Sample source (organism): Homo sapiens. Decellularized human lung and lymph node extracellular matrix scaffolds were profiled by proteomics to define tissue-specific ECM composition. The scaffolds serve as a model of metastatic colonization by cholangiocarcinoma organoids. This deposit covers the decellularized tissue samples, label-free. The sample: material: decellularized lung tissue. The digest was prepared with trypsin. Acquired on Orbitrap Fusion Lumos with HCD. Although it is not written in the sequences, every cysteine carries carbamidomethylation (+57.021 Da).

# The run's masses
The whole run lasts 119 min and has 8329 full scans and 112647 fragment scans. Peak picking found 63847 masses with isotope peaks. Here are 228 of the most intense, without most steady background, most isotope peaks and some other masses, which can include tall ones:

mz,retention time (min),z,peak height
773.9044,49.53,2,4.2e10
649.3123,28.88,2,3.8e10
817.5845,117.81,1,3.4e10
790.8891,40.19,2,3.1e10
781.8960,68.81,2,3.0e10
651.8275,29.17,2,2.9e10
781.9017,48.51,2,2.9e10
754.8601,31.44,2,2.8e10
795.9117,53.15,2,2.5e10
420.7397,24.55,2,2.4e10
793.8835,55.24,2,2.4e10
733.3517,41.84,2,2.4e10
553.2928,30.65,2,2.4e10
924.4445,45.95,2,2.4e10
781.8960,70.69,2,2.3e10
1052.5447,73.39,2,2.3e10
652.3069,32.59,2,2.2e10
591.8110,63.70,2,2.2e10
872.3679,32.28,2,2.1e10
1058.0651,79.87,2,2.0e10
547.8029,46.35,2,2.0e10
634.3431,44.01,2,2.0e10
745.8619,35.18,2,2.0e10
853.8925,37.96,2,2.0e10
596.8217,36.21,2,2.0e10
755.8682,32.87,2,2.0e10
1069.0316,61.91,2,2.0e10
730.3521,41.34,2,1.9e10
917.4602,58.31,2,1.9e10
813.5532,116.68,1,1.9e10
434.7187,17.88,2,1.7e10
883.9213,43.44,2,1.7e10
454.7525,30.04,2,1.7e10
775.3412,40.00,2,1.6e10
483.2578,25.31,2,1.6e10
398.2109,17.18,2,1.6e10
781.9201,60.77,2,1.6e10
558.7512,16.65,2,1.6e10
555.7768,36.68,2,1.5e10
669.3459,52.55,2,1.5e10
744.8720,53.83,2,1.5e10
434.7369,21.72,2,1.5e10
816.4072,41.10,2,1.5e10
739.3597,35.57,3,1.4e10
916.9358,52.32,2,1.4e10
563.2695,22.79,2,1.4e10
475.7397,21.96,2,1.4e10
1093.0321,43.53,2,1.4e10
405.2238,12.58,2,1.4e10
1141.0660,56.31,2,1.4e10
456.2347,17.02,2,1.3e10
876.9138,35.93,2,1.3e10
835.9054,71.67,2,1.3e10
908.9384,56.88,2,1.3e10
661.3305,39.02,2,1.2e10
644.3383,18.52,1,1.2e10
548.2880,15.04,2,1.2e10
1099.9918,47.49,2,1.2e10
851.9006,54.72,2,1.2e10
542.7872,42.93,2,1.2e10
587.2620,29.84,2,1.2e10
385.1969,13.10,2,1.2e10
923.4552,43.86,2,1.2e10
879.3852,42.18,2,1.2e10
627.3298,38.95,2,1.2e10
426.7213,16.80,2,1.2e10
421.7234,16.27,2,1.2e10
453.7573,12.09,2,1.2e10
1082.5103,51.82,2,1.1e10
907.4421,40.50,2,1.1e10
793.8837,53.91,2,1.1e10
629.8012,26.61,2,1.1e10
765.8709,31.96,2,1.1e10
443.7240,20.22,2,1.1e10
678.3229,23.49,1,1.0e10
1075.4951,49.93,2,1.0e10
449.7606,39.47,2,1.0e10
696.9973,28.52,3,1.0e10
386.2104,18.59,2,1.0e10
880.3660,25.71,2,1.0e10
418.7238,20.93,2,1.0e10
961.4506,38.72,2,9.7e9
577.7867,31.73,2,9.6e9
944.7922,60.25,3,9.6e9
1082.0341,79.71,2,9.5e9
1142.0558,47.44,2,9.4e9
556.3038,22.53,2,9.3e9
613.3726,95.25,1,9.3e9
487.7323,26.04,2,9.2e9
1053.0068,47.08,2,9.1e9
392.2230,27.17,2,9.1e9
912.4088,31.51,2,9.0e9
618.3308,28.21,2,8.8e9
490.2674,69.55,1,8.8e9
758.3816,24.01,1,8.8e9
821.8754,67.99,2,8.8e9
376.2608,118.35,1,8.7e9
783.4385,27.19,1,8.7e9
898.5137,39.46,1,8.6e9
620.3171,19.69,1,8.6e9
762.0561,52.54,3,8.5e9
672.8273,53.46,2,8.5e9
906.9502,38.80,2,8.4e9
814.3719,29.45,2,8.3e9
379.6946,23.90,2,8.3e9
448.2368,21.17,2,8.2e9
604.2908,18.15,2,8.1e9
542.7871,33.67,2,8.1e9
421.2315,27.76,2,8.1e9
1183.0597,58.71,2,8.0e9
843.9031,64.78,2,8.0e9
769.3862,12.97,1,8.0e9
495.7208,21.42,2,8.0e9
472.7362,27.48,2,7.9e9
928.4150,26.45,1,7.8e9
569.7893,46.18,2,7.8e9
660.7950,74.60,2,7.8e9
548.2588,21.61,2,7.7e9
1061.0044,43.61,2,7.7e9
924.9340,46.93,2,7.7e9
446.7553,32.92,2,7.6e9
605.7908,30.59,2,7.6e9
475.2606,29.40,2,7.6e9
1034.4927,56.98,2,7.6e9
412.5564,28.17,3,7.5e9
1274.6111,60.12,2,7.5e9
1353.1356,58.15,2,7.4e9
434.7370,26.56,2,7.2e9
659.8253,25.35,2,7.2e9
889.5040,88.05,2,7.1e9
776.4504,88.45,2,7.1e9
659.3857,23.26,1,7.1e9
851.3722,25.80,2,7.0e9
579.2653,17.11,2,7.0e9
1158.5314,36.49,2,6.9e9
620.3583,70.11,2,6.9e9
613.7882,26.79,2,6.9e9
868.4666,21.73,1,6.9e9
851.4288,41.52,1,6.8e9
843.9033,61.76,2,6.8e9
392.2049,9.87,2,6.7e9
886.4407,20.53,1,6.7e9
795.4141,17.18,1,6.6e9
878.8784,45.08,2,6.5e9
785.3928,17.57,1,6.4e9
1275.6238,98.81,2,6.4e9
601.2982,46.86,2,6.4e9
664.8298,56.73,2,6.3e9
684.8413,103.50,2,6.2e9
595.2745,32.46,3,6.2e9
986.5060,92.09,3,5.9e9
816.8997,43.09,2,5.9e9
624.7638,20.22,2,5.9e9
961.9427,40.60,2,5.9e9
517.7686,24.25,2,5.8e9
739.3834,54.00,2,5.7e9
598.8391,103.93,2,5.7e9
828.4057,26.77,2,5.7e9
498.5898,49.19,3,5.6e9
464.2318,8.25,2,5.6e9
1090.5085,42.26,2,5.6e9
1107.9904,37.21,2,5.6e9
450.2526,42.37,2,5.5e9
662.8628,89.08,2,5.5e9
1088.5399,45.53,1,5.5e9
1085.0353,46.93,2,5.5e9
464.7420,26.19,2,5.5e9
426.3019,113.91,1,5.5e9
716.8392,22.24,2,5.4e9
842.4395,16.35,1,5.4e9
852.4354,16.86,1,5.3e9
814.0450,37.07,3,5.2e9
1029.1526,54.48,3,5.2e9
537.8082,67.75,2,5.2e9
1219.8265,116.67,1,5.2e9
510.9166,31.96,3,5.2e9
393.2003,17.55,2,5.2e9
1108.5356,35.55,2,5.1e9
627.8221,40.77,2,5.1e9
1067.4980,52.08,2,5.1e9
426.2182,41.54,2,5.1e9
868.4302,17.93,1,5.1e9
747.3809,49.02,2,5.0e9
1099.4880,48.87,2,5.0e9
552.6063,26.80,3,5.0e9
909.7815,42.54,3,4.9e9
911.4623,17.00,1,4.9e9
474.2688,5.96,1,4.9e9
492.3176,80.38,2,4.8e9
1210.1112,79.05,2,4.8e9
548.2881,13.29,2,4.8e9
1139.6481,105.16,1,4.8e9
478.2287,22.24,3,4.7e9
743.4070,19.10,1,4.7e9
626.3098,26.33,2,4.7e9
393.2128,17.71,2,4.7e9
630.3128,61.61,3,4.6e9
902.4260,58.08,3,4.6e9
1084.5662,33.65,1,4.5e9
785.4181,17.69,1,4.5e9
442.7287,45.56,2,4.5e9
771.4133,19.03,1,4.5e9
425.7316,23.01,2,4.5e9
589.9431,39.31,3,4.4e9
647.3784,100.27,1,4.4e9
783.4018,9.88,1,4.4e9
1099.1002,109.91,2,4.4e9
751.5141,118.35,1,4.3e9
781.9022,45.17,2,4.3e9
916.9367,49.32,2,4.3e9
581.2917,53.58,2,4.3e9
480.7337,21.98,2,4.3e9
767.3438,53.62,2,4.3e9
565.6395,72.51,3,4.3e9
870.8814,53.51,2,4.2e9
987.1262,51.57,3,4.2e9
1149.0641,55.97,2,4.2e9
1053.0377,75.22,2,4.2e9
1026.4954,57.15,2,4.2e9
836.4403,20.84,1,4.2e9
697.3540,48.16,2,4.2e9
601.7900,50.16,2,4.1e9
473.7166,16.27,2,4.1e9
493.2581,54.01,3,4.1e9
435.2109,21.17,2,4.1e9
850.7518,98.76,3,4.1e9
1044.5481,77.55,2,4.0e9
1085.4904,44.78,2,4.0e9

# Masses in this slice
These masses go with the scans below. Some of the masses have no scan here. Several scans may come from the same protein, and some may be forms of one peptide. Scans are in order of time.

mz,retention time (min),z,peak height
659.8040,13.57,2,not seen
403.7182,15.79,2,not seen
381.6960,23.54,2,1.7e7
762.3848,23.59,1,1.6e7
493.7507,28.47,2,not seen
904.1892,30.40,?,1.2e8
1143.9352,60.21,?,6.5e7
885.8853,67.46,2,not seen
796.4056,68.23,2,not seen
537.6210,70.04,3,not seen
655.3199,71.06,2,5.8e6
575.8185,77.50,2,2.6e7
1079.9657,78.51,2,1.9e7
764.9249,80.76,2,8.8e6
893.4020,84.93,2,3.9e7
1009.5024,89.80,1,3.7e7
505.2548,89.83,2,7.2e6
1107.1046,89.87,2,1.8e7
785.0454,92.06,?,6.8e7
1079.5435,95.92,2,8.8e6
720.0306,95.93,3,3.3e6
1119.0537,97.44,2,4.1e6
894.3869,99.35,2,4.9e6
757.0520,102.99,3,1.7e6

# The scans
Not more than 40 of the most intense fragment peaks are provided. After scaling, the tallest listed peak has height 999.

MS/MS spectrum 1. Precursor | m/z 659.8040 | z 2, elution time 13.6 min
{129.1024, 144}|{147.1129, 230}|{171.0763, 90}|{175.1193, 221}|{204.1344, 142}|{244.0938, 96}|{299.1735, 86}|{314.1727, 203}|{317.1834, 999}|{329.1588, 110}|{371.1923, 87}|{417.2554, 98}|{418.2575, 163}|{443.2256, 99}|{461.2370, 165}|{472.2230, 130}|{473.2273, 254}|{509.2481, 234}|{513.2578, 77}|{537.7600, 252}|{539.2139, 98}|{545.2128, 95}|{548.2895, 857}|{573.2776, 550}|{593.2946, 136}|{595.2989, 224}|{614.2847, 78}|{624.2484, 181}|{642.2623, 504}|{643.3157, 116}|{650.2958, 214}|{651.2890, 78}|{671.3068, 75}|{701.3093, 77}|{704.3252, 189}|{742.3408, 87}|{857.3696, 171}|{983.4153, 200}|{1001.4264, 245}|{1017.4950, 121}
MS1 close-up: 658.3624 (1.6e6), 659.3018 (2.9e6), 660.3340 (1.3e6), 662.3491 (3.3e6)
Fragment matches: -
Candidate sequences: no peptide assigned

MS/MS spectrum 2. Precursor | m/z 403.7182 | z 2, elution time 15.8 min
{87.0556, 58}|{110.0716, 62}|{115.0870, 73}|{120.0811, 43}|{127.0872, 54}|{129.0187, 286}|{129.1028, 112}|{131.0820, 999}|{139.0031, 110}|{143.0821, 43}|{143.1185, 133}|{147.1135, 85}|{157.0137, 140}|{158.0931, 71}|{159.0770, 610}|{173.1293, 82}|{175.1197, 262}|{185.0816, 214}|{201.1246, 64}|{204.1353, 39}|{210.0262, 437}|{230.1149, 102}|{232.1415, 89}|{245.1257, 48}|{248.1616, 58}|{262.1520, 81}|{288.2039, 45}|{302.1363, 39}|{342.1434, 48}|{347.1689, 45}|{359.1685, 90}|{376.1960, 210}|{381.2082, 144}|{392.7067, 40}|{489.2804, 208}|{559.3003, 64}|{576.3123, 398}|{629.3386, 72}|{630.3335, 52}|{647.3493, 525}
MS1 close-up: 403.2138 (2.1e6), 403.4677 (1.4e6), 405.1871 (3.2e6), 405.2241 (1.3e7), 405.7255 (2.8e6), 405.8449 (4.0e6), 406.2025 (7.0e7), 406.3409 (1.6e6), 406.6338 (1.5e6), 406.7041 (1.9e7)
Fragment matches: [(87.0556, "immonium N"), (115.0870, "int. AA-CO"), (131.0820, "a2"), (143.0821, "int. AA"), (158.0931, "y1-NH3"), (159.0770, "b2"), (173.1293, "int. SL-CO"), (175.1197, "y1"), (201.1246, "int. SL"), (230.1149, "b3"), (245.1257, "y2-NH3"), (262.1520, "y2"), (359.1685, "y3-NH3"), (376.1960, "y3"), (489.2804, "y4"), (576.3123, "y5"), (629.3386, "y6-H2O"), (647.3493, "y6")]
Candidate sequences:
1. SAASLNSR isolated at M+1, 0.90

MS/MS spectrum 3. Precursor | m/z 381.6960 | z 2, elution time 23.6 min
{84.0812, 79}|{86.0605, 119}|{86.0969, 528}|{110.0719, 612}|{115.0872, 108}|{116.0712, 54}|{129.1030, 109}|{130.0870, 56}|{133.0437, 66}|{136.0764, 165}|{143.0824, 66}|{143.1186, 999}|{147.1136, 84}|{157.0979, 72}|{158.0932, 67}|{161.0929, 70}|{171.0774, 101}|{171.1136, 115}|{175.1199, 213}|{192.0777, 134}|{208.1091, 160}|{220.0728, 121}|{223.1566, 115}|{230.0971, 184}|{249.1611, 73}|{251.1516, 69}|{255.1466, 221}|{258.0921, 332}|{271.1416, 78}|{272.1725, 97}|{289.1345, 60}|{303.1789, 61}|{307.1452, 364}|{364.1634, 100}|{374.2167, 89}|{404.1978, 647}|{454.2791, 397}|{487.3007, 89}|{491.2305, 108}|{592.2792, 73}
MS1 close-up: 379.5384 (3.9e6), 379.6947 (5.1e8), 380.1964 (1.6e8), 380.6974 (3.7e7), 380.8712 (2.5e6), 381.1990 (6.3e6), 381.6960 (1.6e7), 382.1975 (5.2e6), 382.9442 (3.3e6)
Fragment matches: [(84.0812, "immonium K-NH3"), (86.0969, "immonium L/I"), (129.1030, "y1-H2O"), (130.0870, "y1-NH3"), (133.0437, "immonium C(cam)"), (143.1186, "a2"), (147.1136, "y1"), (171.1136, "b2"), (230.0971, "int. PC-CO"), (258.0921, "int. PC"), (289.1345, "y2-H2O"), (307.1452, "y2"), (404.1978, "y3"), (491.2305, "y4"), (592.2792, "y5")]
Candidate sequences:
1. GLTSPCK, 0.95

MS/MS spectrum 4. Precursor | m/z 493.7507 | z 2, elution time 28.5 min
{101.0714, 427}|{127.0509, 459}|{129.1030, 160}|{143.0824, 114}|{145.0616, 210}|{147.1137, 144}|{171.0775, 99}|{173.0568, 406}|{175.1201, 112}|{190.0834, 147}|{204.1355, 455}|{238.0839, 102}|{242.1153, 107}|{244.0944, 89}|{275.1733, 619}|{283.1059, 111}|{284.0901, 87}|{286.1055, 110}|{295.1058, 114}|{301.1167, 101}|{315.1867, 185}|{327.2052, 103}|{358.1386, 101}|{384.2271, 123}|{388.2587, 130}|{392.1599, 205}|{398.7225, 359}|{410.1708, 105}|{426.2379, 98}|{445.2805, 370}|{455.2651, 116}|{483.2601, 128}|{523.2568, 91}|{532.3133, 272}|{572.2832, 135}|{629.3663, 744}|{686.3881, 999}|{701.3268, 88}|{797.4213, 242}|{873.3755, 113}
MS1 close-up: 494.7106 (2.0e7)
Fragment matches: [(101.0714, "immonium Q"), (129.1030, "y1-H2O"), (145.0616, "a2"), (147.1137, "y1"), (173.0568, "b2"), (204.1355, "y2"), (242.1153, "int. GPS"), (244.0944, "int. DQ"), (275.1733, "y3"), (283.1059, "b3-H2O"), (284.0901, "b3-NH3"), (301.1167, "b3"), (315.1867, "y7^2"), (358.1386, "b4"), (388.2587, "y4"), (398.7225, "y9-H2O^2"), (426.2379, "int. PSGLA"), (445.2805, "y5"), (483.2601, "int. PSGLAG"), (532.3133, "y6"), (629.3663, "y7"), (686.3881, "y8"), (797.4213, "y9-NH3")]
Candidate sequences:
1. GDQGPSGLAGK, 0.99

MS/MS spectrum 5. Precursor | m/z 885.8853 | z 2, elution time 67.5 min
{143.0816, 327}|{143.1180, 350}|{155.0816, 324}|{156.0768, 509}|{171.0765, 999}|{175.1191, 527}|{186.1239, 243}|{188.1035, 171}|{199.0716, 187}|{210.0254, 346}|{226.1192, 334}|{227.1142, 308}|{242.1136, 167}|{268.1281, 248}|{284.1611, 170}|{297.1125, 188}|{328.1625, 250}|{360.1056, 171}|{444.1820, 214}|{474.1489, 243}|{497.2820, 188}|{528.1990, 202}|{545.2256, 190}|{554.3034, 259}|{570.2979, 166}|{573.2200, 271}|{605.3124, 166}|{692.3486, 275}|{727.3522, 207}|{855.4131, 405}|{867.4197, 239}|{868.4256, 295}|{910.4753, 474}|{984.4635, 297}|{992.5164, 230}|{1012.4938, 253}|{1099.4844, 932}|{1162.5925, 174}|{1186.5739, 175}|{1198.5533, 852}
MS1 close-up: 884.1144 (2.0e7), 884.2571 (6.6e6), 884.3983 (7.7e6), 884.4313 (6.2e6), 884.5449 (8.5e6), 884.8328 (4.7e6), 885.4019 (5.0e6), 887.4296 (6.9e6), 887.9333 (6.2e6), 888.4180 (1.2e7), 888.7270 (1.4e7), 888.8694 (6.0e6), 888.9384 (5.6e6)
Fragment matches: [(360.1056, "b3"), (474.1489, "b4"), (545.2256, "a5"), (573.2200, "b5"), (605.3124, "y5"), (692.3486, "y6"), (855.4131, "y7"), (984.4635, "y8"), (1099.4844, "y9"), (1198.5533, "y10")]
Candidate sequences:
1. DN[Deamidated]ENVVN[Deamidated]EYSSELEK, 0.95

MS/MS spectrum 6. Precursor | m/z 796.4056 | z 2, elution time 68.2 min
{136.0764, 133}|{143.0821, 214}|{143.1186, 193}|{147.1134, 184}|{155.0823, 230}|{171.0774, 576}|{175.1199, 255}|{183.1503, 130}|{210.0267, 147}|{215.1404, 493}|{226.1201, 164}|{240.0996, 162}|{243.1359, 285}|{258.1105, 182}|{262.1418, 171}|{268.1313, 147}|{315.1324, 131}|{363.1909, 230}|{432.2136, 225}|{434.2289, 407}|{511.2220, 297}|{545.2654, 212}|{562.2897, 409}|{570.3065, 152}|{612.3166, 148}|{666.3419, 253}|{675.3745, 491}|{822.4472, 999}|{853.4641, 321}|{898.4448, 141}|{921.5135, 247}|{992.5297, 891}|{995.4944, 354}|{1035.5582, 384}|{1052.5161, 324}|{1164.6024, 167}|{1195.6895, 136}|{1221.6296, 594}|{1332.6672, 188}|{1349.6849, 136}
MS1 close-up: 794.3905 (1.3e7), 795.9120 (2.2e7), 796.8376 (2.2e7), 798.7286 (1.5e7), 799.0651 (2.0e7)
Fragment matches: [(147.1134, "y1"), (215.1404, "a2"), (240.0996, "int. EQ-H2O"), (243.1359, "b2"), (258.1105, "int. EQ"), (262.1418, "y2"), (315.1324, "int. EQG"), (363.1909, "y3"), (434.2289, "y4"), (545.2654, "y5-NH3"), (562.2897, "y5"), (666.3419, "y12-H2O^2"), (675.3745, "y6"), (822.4472, "y7"), (921.5135, "y8"), (1035.5582, "y9"), (1164.6024, "y10"), (1221.6296, "y11"), (1332.6672, "y12-NH3"), (1349.6849, "y12")]
Candidate sequences:
1. LEQGENVFLQATDK, 0.99

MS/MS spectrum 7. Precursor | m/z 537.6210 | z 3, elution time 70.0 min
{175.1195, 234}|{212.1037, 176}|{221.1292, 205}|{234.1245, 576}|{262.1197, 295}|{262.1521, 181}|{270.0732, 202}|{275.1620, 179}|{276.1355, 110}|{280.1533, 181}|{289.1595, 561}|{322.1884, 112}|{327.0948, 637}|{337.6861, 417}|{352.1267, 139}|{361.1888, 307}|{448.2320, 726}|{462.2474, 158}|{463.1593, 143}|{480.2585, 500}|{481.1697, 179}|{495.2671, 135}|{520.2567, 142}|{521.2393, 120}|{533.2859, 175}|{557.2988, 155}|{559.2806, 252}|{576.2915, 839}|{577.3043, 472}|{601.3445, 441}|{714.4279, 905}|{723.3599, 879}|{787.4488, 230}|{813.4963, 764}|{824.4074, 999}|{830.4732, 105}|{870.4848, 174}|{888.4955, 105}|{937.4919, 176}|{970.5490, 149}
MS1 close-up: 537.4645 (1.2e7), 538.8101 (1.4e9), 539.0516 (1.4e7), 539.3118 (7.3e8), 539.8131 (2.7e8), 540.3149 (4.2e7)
Fragment matches: [(175.1195, "y1"), (280.1533, "b5-H2O^2"), (289.1595, "b5^2"), (337.6861, "b6^2"), (559.2806, "b11^2"), (577.3043, "b5"), (787.4488, "b7"), (824.4074, "y7"), (937.4919, "y8")]
Candidate sequences:
1. QHTPLPLGSADYRR, 0.85

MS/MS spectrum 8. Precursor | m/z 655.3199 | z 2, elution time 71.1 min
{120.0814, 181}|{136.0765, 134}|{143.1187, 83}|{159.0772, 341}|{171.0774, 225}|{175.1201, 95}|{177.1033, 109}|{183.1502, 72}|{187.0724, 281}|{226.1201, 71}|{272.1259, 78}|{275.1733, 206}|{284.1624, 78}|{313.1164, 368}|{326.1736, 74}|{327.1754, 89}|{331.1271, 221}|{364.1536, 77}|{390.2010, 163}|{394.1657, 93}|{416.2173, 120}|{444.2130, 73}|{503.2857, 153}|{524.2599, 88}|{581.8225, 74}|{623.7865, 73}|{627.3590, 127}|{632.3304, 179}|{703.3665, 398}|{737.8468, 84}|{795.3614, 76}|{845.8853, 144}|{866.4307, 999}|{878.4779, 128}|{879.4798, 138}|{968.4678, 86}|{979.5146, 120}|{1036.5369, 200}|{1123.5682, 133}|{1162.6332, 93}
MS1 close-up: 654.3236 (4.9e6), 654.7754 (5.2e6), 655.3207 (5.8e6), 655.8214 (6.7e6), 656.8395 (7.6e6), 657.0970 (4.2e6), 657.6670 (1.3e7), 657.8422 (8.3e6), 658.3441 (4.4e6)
Fragment matches: [(136.0765, "immonium Y"), (159.0772, "a2"), (187.0724, "b2"), (275.1733, "y3"), (313.1164, "b4-H2O"), (331.1271, "b4"), (364.1536, "int. YAE"), (390.2010, "y4"), (416.2173, "a5"), (444.2130, "b5"), (503.2857, "y5"), (632.3304, "y6"), (703.3665, "y7"), (866.4307, "y8"), (979.5146, "y9"), (1036.5369, "y10"), (1123.5682, "y11")]
Candidate sequences:
1. N[Deamidated]ASGIYAEIDGAK, 0.98

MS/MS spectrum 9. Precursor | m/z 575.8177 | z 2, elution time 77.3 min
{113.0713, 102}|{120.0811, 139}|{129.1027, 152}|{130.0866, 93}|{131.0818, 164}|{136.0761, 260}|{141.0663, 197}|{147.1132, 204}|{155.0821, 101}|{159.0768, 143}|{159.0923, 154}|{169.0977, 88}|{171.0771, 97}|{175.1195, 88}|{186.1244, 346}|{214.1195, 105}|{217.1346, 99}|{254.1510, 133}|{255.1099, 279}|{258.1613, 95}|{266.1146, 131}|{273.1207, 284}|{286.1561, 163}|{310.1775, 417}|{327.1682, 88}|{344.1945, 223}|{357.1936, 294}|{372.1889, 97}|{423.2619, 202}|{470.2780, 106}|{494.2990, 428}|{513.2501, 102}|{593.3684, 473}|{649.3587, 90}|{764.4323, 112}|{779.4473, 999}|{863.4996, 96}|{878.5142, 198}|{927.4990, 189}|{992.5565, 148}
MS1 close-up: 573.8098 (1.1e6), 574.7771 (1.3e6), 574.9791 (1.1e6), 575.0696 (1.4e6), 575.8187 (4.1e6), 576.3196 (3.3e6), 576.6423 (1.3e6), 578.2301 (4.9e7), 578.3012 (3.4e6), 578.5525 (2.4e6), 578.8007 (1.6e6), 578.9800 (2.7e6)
Fragment matches: [(129.1027, "y1-H2O"), (130.0866, "y1-NH3"), (131.0818, "a2"), (136.0761, "immonium Y"), (141.0663, "b2-H2O"), (147.1132, "y1"), (159.0768, "b2"), (159.0923, "immonium W"), (186.1244, "int. NV-CO"), (214.1195, "int. NV"), (255.1099, "b3-H2O"), (258.1613, "int. VW-CO"), (273.1207, "b3"), (286.1561, "int. VW"), (310.1775, "y2"), (344.1945, "a4"), (357.1936, "int. WVA"), (372.1889, "b4"), (423.2619, "y3"), (470.2780, "int. WVAL"), (494.2990, "y4"), (593.3684, "y5"), (779.4473, "y6"), (878.5142, "y7"), (992.5565, "y8")]
Candidate sequences:
1. GTNVWVALYK, 0.99

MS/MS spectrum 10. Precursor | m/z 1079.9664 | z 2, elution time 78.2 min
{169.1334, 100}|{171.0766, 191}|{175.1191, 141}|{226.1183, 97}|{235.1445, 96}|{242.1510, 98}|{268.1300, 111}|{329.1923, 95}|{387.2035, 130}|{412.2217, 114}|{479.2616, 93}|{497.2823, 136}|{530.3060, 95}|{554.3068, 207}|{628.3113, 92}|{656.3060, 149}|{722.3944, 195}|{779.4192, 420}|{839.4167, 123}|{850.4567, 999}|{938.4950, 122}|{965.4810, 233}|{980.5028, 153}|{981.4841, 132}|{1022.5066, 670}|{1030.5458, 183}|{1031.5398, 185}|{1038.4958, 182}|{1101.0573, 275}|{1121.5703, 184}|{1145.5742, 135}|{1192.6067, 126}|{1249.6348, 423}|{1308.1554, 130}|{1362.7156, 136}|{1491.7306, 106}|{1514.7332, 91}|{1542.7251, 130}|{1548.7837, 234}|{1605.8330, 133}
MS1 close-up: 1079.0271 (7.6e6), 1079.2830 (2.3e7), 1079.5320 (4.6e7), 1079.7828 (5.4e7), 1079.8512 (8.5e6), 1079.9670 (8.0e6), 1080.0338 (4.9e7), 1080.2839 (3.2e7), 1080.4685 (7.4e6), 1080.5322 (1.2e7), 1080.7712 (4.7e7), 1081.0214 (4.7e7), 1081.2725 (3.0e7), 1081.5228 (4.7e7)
Fragment matches: [(175.1191, "y1"), (235.1445, "a2"), (530.3060, "y4"), (1030.5458, "y9"), (1145.5742, "y10")]
Candidate sequences:
1. VYCDMN[Deamidated]TEN[Deamidated]GGWTVIQNR, 0.60

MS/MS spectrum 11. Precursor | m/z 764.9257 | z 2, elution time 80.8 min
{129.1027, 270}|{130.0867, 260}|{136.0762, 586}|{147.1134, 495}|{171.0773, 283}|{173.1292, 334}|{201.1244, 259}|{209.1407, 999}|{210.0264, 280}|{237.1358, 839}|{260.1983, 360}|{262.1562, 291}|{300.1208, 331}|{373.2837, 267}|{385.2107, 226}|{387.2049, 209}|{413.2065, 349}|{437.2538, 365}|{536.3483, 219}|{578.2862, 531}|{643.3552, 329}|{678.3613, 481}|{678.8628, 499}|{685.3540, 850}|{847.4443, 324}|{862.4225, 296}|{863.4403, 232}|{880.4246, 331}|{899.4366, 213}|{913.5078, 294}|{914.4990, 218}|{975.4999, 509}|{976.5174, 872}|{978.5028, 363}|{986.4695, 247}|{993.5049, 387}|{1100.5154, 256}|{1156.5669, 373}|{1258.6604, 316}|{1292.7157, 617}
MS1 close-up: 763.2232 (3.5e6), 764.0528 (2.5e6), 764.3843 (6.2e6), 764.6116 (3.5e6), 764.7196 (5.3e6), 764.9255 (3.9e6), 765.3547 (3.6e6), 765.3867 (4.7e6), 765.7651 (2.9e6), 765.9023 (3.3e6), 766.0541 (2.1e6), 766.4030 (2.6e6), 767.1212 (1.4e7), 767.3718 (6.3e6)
Fragment matches: [(129.1027, "y1-H2O"), (130.0867, "y1-NH3"), (136.0762, "immonium Y"), (147.1134, "y1"), (209.1407, "a2"), (237.1358, "b2"), (260.1983, "y2"), (373.2837, "y3"), (536.3483, "y4"), (880.4246, "b8"), (975.4999, "b9-H2O"), (993.5049, "b9"), (1156.5669, "b10"), (1292.7157, "y11")]
Candidate sequences:
1. HVNEIN[Deamidated]ATIYLLK, 0.50
2. HVN[Deamidated]EINATIYLLK, 0.45
The site of the modification is ambiguous.

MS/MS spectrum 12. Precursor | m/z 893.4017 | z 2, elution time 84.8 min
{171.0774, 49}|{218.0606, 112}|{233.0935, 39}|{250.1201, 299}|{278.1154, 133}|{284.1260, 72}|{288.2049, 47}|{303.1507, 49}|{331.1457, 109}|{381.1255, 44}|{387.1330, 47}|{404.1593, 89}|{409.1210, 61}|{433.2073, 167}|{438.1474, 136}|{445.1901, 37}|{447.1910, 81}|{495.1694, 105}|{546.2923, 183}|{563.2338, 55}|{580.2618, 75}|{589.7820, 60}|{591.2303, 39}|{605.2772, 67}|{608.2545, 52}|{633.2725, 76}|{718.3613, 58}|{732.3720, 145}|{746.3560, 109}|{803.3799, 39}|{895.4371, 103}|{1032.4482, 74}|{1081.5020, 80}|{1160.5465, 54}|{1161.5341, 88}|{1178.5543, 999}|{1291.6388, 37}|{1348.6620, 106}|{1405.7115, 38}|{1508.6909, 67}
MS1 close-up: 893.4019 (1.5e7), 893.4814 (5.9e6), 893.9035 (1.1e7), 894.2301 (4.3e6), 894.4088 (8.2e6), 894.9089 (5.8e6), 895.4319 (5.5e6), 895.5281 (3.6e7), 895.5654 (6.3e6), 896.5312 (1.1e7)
Fragment matches: [(218.0606, "int. CG"), (250.1201, "a2"), (278.1154, "b2"), (284.1260, "int. PGE"), (331.1457, "int. CGL"), (381.1255, "int. YCG"), (433.2073, "y4"), (438.1474, "b3"), (447.1910, "int. PGEY"), (495.1694, "b4"), (546.2923, "y5"), (580.2618, "a5"), (589.7820, "y10^2"), (591.2303, "b5-NH3"), (608.2545, "b5"), (633.2725, "int. PGEYW"), (732.3720, "y6"), (746.3560, "int. PGEYWL"), (895.4371, "y7"), (1081.5020, "y9"), (1160.5465, "y10-H2O"), (1161.5341, "y10-NH3"), (1178.5543, "y10"), (1291.6388, "y11"), (1348.6620, "y12"), (1508.6909, "y13")]
Candidate sequences:
1. NYCGLPGEYWLGNDK, 0.99

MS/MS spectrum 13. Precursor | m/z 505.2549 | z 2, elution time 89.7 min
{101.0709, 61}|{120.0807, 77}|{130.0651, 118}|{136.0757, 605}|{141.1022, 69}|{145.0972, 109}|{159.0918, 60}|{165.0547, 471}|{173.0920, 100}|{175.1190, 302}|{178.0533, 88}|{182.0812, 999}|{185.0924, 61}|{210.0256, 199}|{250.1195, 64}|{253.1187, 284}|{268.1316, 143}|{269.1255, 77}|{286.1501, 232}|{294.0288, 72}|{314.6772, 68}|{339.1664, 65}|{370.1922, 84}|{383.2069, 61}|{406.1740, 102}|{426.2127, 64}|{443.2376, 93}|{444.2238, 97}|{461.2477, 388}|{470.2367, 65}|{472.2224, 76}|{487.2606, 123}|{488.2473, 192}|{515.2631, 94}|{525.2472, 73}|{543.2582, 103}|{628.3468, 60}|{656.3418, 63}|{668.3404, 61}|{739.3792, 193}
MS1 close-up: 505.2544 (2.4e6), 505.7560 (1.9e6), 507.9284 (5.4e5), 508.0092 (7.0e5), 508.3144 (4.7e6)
Fragment matches: [(136.0757, "immonium Y"), (141.1022, "a2"), (159.0918, "immonium W"), (182.0812, "y1"), (253.1187, "y2"), (339.1664, "b4-H2O"), (472.2224, "int. PSTW"), (488.2473, "int. STWL"), (515.2631, "a5"), (525.2472, "b5-H2O"), (543.2582, "b5"), (628.3468, "a6"), (656.3418, "b6"), (739.3792, "b7-H2O")]
Candidate sequences:
1. APSTWLTAY, 0.99

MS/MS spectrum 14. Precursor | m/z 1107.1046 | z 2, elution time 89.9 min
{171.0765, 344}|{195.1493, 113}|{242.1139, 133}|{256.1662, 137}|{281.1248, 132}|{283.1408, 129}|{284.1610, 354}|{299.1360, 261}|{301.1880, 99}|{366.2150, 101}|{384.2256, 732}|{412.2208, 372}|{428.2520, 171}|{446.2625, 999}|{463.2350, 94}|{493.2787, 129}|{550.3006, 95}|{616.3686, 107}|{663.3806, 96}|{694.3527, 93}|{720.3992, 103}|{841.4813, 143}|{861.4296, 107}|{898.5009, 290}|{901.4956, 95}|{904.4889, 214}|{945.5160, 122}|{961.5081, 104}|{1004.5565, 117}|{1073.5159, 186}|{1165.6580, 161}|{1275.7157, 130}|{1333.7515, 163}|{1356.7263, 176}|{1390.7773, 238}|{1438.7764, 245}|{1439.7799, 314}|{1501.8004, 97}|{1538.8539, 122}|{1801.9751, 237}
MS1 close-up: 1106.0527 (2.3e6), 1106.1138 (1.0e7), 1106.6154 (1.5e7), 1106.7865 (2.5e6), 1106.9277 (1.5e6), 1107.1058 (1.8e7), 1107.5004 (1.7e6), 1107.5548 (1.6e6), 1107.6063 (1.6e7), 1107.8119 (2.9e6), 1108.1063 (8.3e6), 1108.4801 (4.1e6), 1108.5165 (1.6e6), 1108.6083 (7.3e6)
Fragment matches: [(242.1139, "b3"), (281.1248, "b4-H2O"), (283.1408, "int. QGP"), (284.1610, "int. GIP[Oxidation]"), (299.1360, "b4"), (384.2256, "a5"), (412.2208, "b5"), (493.2787, "int. PAGPIG"), (841.4813, "y8"), (898.5009, "y9"), (901.4956, "y19^2"), (1165.6580, "y12"), (1333.7515, "y14"), (1390.7773, "y15"), (1501.8004, "y16-NH3"), (1801.9751, "y19")]
Candidate sequences:
1. GPSGIP[Oxidation]GLQGPAGPIGP[Oxidation]QGLP[Oxidation]GLK, 0.40

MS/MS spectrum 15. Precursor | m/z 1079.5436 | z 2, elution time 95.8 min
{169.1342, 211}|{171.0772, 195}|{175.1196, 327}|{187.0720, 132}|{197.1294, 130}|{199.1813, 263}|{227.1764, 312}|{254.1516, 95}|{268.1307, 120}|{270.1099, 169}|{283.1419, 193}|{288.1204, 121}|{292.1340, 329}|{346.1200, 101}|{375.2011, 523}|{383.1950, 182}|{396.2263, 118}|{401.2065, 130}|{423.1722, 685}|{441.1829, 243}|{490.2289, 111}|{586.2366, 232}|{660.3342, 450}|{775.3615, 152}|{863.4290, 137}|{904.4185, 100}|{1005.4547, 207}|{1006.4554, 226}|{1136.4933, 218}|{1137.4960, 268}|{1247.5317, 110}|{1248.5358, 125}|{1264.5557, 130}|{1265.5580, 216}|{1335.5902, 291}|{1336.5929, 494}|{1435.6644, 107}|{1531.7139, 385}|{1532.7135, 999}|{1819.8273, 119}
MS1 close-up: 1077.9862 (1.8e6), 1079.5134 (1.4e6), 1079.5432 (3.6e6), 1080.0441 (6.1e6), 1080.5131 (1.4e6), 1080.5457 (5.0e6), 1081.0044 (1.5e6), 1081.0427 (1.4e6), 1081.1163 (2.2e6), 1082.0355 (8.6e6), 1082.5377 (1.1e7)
Fragment matches: [(175.1196, "y1"), (199.1813, "a2"), (227.1764, "b2"), (270.1099, "int. Q[Deamidated]GT-H2O"), (288.1204, "int. Q[Deamidated]GT"), (375.2011, "y3"), (396.2263, "int. PVAQ"), (401.2065, "int. LQ[Deamidated]GT"), (490.2289, "y4"), (660.3342, "y6"), (775.3615, "y7"), (1005.4547, "y9"), (1006.4554, "y9+i"), (1136.4933, "y10"), (1137.4960, "y10+i"), (1247.5317, "y11-NH3"), (1248.5358, "y11-NH3+i"), (1264.5557, "y11"), (1335.5902, "y12"), (1531.7139, "y14")]
Candidate sequences:
1. ILLQ[Deamidated]GTPVAQMTEDAVDAER, 0.80
2. ILLQGTPVAQ[Deamidated]MTEDAVDAER, 0.10
The site of the modification is ambiguous.

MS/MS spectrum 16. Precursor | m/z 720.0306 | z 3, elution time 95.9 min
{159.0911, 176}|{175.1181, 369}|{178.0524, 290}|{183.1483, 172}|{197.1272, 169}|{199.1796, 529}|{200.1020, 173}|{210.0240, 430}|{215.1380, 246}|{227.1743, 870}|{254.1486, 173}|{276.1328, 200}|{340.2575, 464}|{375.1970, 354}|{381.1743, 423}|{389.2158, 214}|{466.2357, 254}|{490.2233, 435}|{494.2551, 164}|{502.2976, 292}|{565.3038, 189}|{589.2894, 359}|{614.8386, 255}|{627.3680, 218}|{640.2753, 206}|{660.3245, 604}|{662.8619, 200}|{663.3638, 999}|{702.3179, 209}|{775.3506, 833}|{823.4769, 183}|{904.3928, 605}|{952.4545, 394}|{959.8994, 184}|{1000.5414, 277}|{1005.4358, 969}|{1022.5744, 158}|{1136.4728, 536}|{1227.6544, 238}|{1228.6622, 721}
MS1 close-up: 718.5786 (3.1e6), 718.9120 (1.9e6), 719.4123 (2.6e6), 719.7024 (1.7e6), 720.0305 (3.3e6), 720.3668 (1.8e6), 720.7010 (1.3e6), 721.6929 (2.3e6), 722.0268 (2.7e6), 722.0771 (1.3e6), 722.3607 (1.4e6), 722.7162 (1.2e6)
Fragment matches: [(175.1181, "y1"), (197.1272, "int. PV"), (199.1796, "a2"), (200.1020, "int. AQ"), (227.1743, "b2"), (340.2575, "b3"), (375.1970, "y3"), (490.2233, "y4"), (589.2894, "y5"), (627.3680, "b6"), (660.3245, "y6"), (775.3506, "y7"), (823.4769, "b8"), (904.3928, "y8"), (1005.4358, "y9"), (1022.5744, "b10"), (1136.4728, "y10")]
Candidate sequences:
1. ILLQ[Deamidated]GTPVAQMTEDAVDAER, 0.90

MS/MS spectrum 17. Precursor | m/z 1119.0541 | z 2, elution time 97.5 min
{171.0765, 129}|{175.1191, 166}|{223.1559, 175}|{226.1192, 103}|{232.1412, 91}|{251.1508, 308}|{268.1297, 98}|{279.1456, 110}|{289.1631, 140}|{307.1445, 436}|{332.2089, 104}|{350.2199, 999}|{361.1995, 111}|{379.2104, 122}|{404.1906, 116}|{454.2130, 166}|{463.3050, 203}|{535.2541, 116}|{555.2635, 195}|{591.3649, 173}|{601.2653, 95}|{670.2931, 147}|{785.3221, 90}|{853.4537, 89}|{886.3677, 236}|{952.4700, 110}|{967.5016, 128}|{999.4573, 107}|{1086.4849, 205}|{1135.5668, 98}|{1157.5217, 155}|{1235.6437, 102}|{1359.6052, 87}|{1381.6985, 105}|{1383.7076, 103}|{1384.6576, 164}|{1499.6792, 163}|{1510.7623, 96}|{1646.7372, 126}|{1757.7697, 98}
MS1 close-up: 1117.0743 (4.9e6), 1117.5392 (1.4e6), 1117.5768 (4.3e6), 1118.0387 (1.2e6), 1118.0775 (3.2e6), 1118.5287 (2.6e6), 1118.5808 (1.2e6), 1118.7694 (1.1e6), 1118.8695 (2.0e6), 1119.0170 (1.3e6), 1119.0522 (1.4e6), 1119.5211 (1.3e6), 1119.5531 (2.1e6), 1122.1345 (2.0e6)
Fragment matches: [(223.1559, "int. IH-CO"), (251.1508, "int. IH"), (307.1445, "y2"), (332.2089, "b3-H2O"), (350.2199, "b3"), (379.2104, "int. HLQ"), (454.2130, "y3"), (463.3050, "b4"), (555.2635, "y4"), (591.3649, "b5"), (670.2931, "y5"), (785.3221, "y6"), (853.4537, "b7"), (886.3677, "y7"), (967.5016, "b8"), (999.4573, "y8"), (1086.4849, "y9"), (1157.5217, "y10"), (1384.6576, "y12"), (1499.6792, "y13"), (1646.7372, "y14"), (1757.7697, "y15-NH3")]
Candidate sequences:
1. VIHLQFN[Deamidated]NIASITDDTFCK, 0.98

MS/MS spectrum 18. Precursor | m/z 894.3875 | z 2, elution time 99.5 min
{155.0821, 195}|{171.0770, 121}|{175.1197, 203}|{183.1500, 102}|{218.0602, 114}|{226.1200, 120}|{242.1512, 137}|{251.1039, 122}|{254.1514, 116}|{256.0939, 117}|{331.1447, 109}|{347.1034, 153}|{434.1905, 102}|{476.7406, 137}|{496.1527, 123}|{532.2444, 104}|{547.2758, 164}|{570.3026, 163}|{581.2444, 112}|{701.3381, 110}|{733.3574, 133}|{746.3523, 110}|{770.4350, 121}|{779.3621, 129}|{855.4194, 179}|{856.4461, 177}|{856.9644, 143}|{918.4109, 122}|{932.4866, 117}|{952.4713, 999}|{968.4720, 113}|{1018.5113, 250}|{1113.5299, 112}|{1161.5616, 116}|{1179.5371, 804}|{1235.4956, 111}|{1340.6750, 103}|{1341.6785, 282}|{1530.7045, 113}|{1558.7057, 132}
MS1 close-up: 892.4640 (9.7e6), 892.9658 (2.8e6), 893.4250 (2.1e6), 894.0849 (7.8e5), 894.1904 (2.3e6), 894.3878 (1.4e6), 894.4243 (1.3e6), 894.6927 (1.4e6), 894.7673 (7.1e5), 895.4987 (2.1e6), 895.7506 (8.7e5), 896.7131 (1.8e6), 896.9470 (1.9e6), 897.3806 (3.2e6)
Fragment matches: [(251.1039, "a2"), (331.1447, "int. CGL"), (434.1905, "y4"), (496.1527, "b4"), (547.2758, "y5"), (733.3574, "y6"), (746.3523, "int. PGEYWL"), (1179.5371, "y10")]
Candidate sequences:
1. N[Deamidated]YCGLPGEYWLGN[Deamidated]DK, 0.80

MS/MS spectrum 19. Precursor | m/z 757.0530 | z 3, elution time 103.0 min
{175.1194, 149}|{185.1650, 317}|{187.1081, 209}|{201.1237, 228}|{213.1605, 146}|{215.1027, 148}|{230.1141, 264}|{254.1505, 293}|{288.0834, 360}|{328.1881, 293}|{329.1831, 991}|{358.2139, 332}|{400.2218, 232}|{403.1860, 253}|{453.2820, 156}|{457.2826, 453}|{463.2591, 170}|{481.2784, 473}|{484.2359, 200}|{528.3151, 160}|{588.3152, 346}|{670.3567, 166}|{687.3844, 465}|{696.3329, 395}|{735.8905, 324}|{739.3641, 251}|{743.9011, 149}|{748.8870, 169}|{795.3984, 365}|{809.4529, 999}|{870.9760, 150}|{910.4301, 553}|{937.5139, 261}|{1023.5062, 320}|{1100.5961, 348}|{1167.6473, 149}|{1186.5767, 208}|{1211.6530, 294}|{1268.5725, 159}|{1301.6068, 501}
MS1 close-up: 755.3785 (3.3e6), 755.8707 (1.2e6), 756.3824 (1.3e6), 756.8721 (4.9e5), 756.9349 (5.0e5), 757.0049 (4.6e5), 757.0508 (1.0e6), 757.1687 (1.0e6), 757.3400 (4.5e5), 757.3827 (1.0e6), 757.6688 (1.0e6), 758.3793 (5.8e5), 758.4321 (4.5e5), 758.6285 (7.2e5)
Fragment matches: -
Candidate sequences: no peptide assigned

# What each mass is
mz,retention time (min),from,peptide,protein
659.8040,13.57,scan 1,unknown,-
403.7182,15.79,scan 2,SAASLNSR isolated at M+1,"PRSS1 of Bos taurus, a contaminant"
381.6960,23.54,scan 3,GLTSPCK,ANG
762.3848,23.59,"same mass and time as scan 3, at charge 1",GLTSPCK,ANG
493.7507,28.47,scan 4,GDQGPSGLAGK,COL8A2
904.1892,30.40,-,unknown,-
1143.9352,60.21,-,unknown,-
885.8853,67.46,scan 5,DN[Deamidated]ENVVN[Deamidated]EYSSELEK,FGB
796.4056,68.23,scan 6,LEQGENVFLQATDK,C1QB
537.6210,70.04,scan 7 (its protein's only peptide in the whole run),QHTPLPLGSADYRR,USP6 (rests on one peptide)
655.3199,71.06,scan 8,N[Deamidated]ASGIYAEIDGAK,LAMA4
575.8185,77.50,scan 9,GTNVWVALYK,COL8A2
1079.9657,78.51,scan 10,VYCDMN[Deamidated]TEN[Deamidated]GGWTVIQNR (uncertain),"FGB, if the peptide is right"
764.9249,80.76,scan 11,HVNEIN[Deamidated]ATIYLLK (site uncertain),LAMA4
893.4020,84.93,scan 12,NYCGLPGEYWLGNDK,FGB
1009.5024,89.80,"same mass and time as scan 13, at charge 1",APSTWLTAY,C3
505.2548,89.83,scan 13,APSTWLTAY,C3
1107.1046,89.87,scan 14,GPSGIP[Oxidation]GLQGPAGPIGP[Oxidation]QGLP[Oxidation]GLK (only a guess),"COL8A2, if the peptide is right"
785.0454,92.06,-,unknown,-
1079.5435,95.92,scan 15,ILLQ[Deamidated]GTPVAQMTEDAVDAER (site uncertain),C3
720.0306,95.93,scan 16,ILLQ[Deamidated]GTPVAQMTEDAVDAER,C3
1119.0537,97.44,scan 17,VIHLQFN[Deamidated]NIASITDDTFCK,OGN
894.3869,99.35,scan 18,N[Deamidated]YCGLPGEYWLGN[Deamidated]DK (uncertain),"FGB, if the peptide is right"
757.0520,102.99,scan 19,unknown,-

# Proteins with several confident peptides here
- Scans 4 and 9: 2 peptides of Collagen alpha-2(VIII) chain (COL8A2, P25067). These scans cover residues 394-404 and 630-639 of its 703 residues. Scan 14 may belong here too.
- Scans 5 and 12: 2 peptides of Fibrinogen beta chain (FGB, P02675). These scans cover residues 164-178 and 314-328 of its 491 residues. Scans 10 and 18 may belong here too.
- Scans 8 and 11: 2 peptides of Laminin subunit alpha-4 (LAMA4, Q16363). These scans cover residues 310-322 and 557-569 of its 1823 residues.
- Scans 13, 15 and 16: 2 peptides of Complement C3 (C3, P01024). These scans cover residues 980-999 and 1073-1081 of its 1663 residues.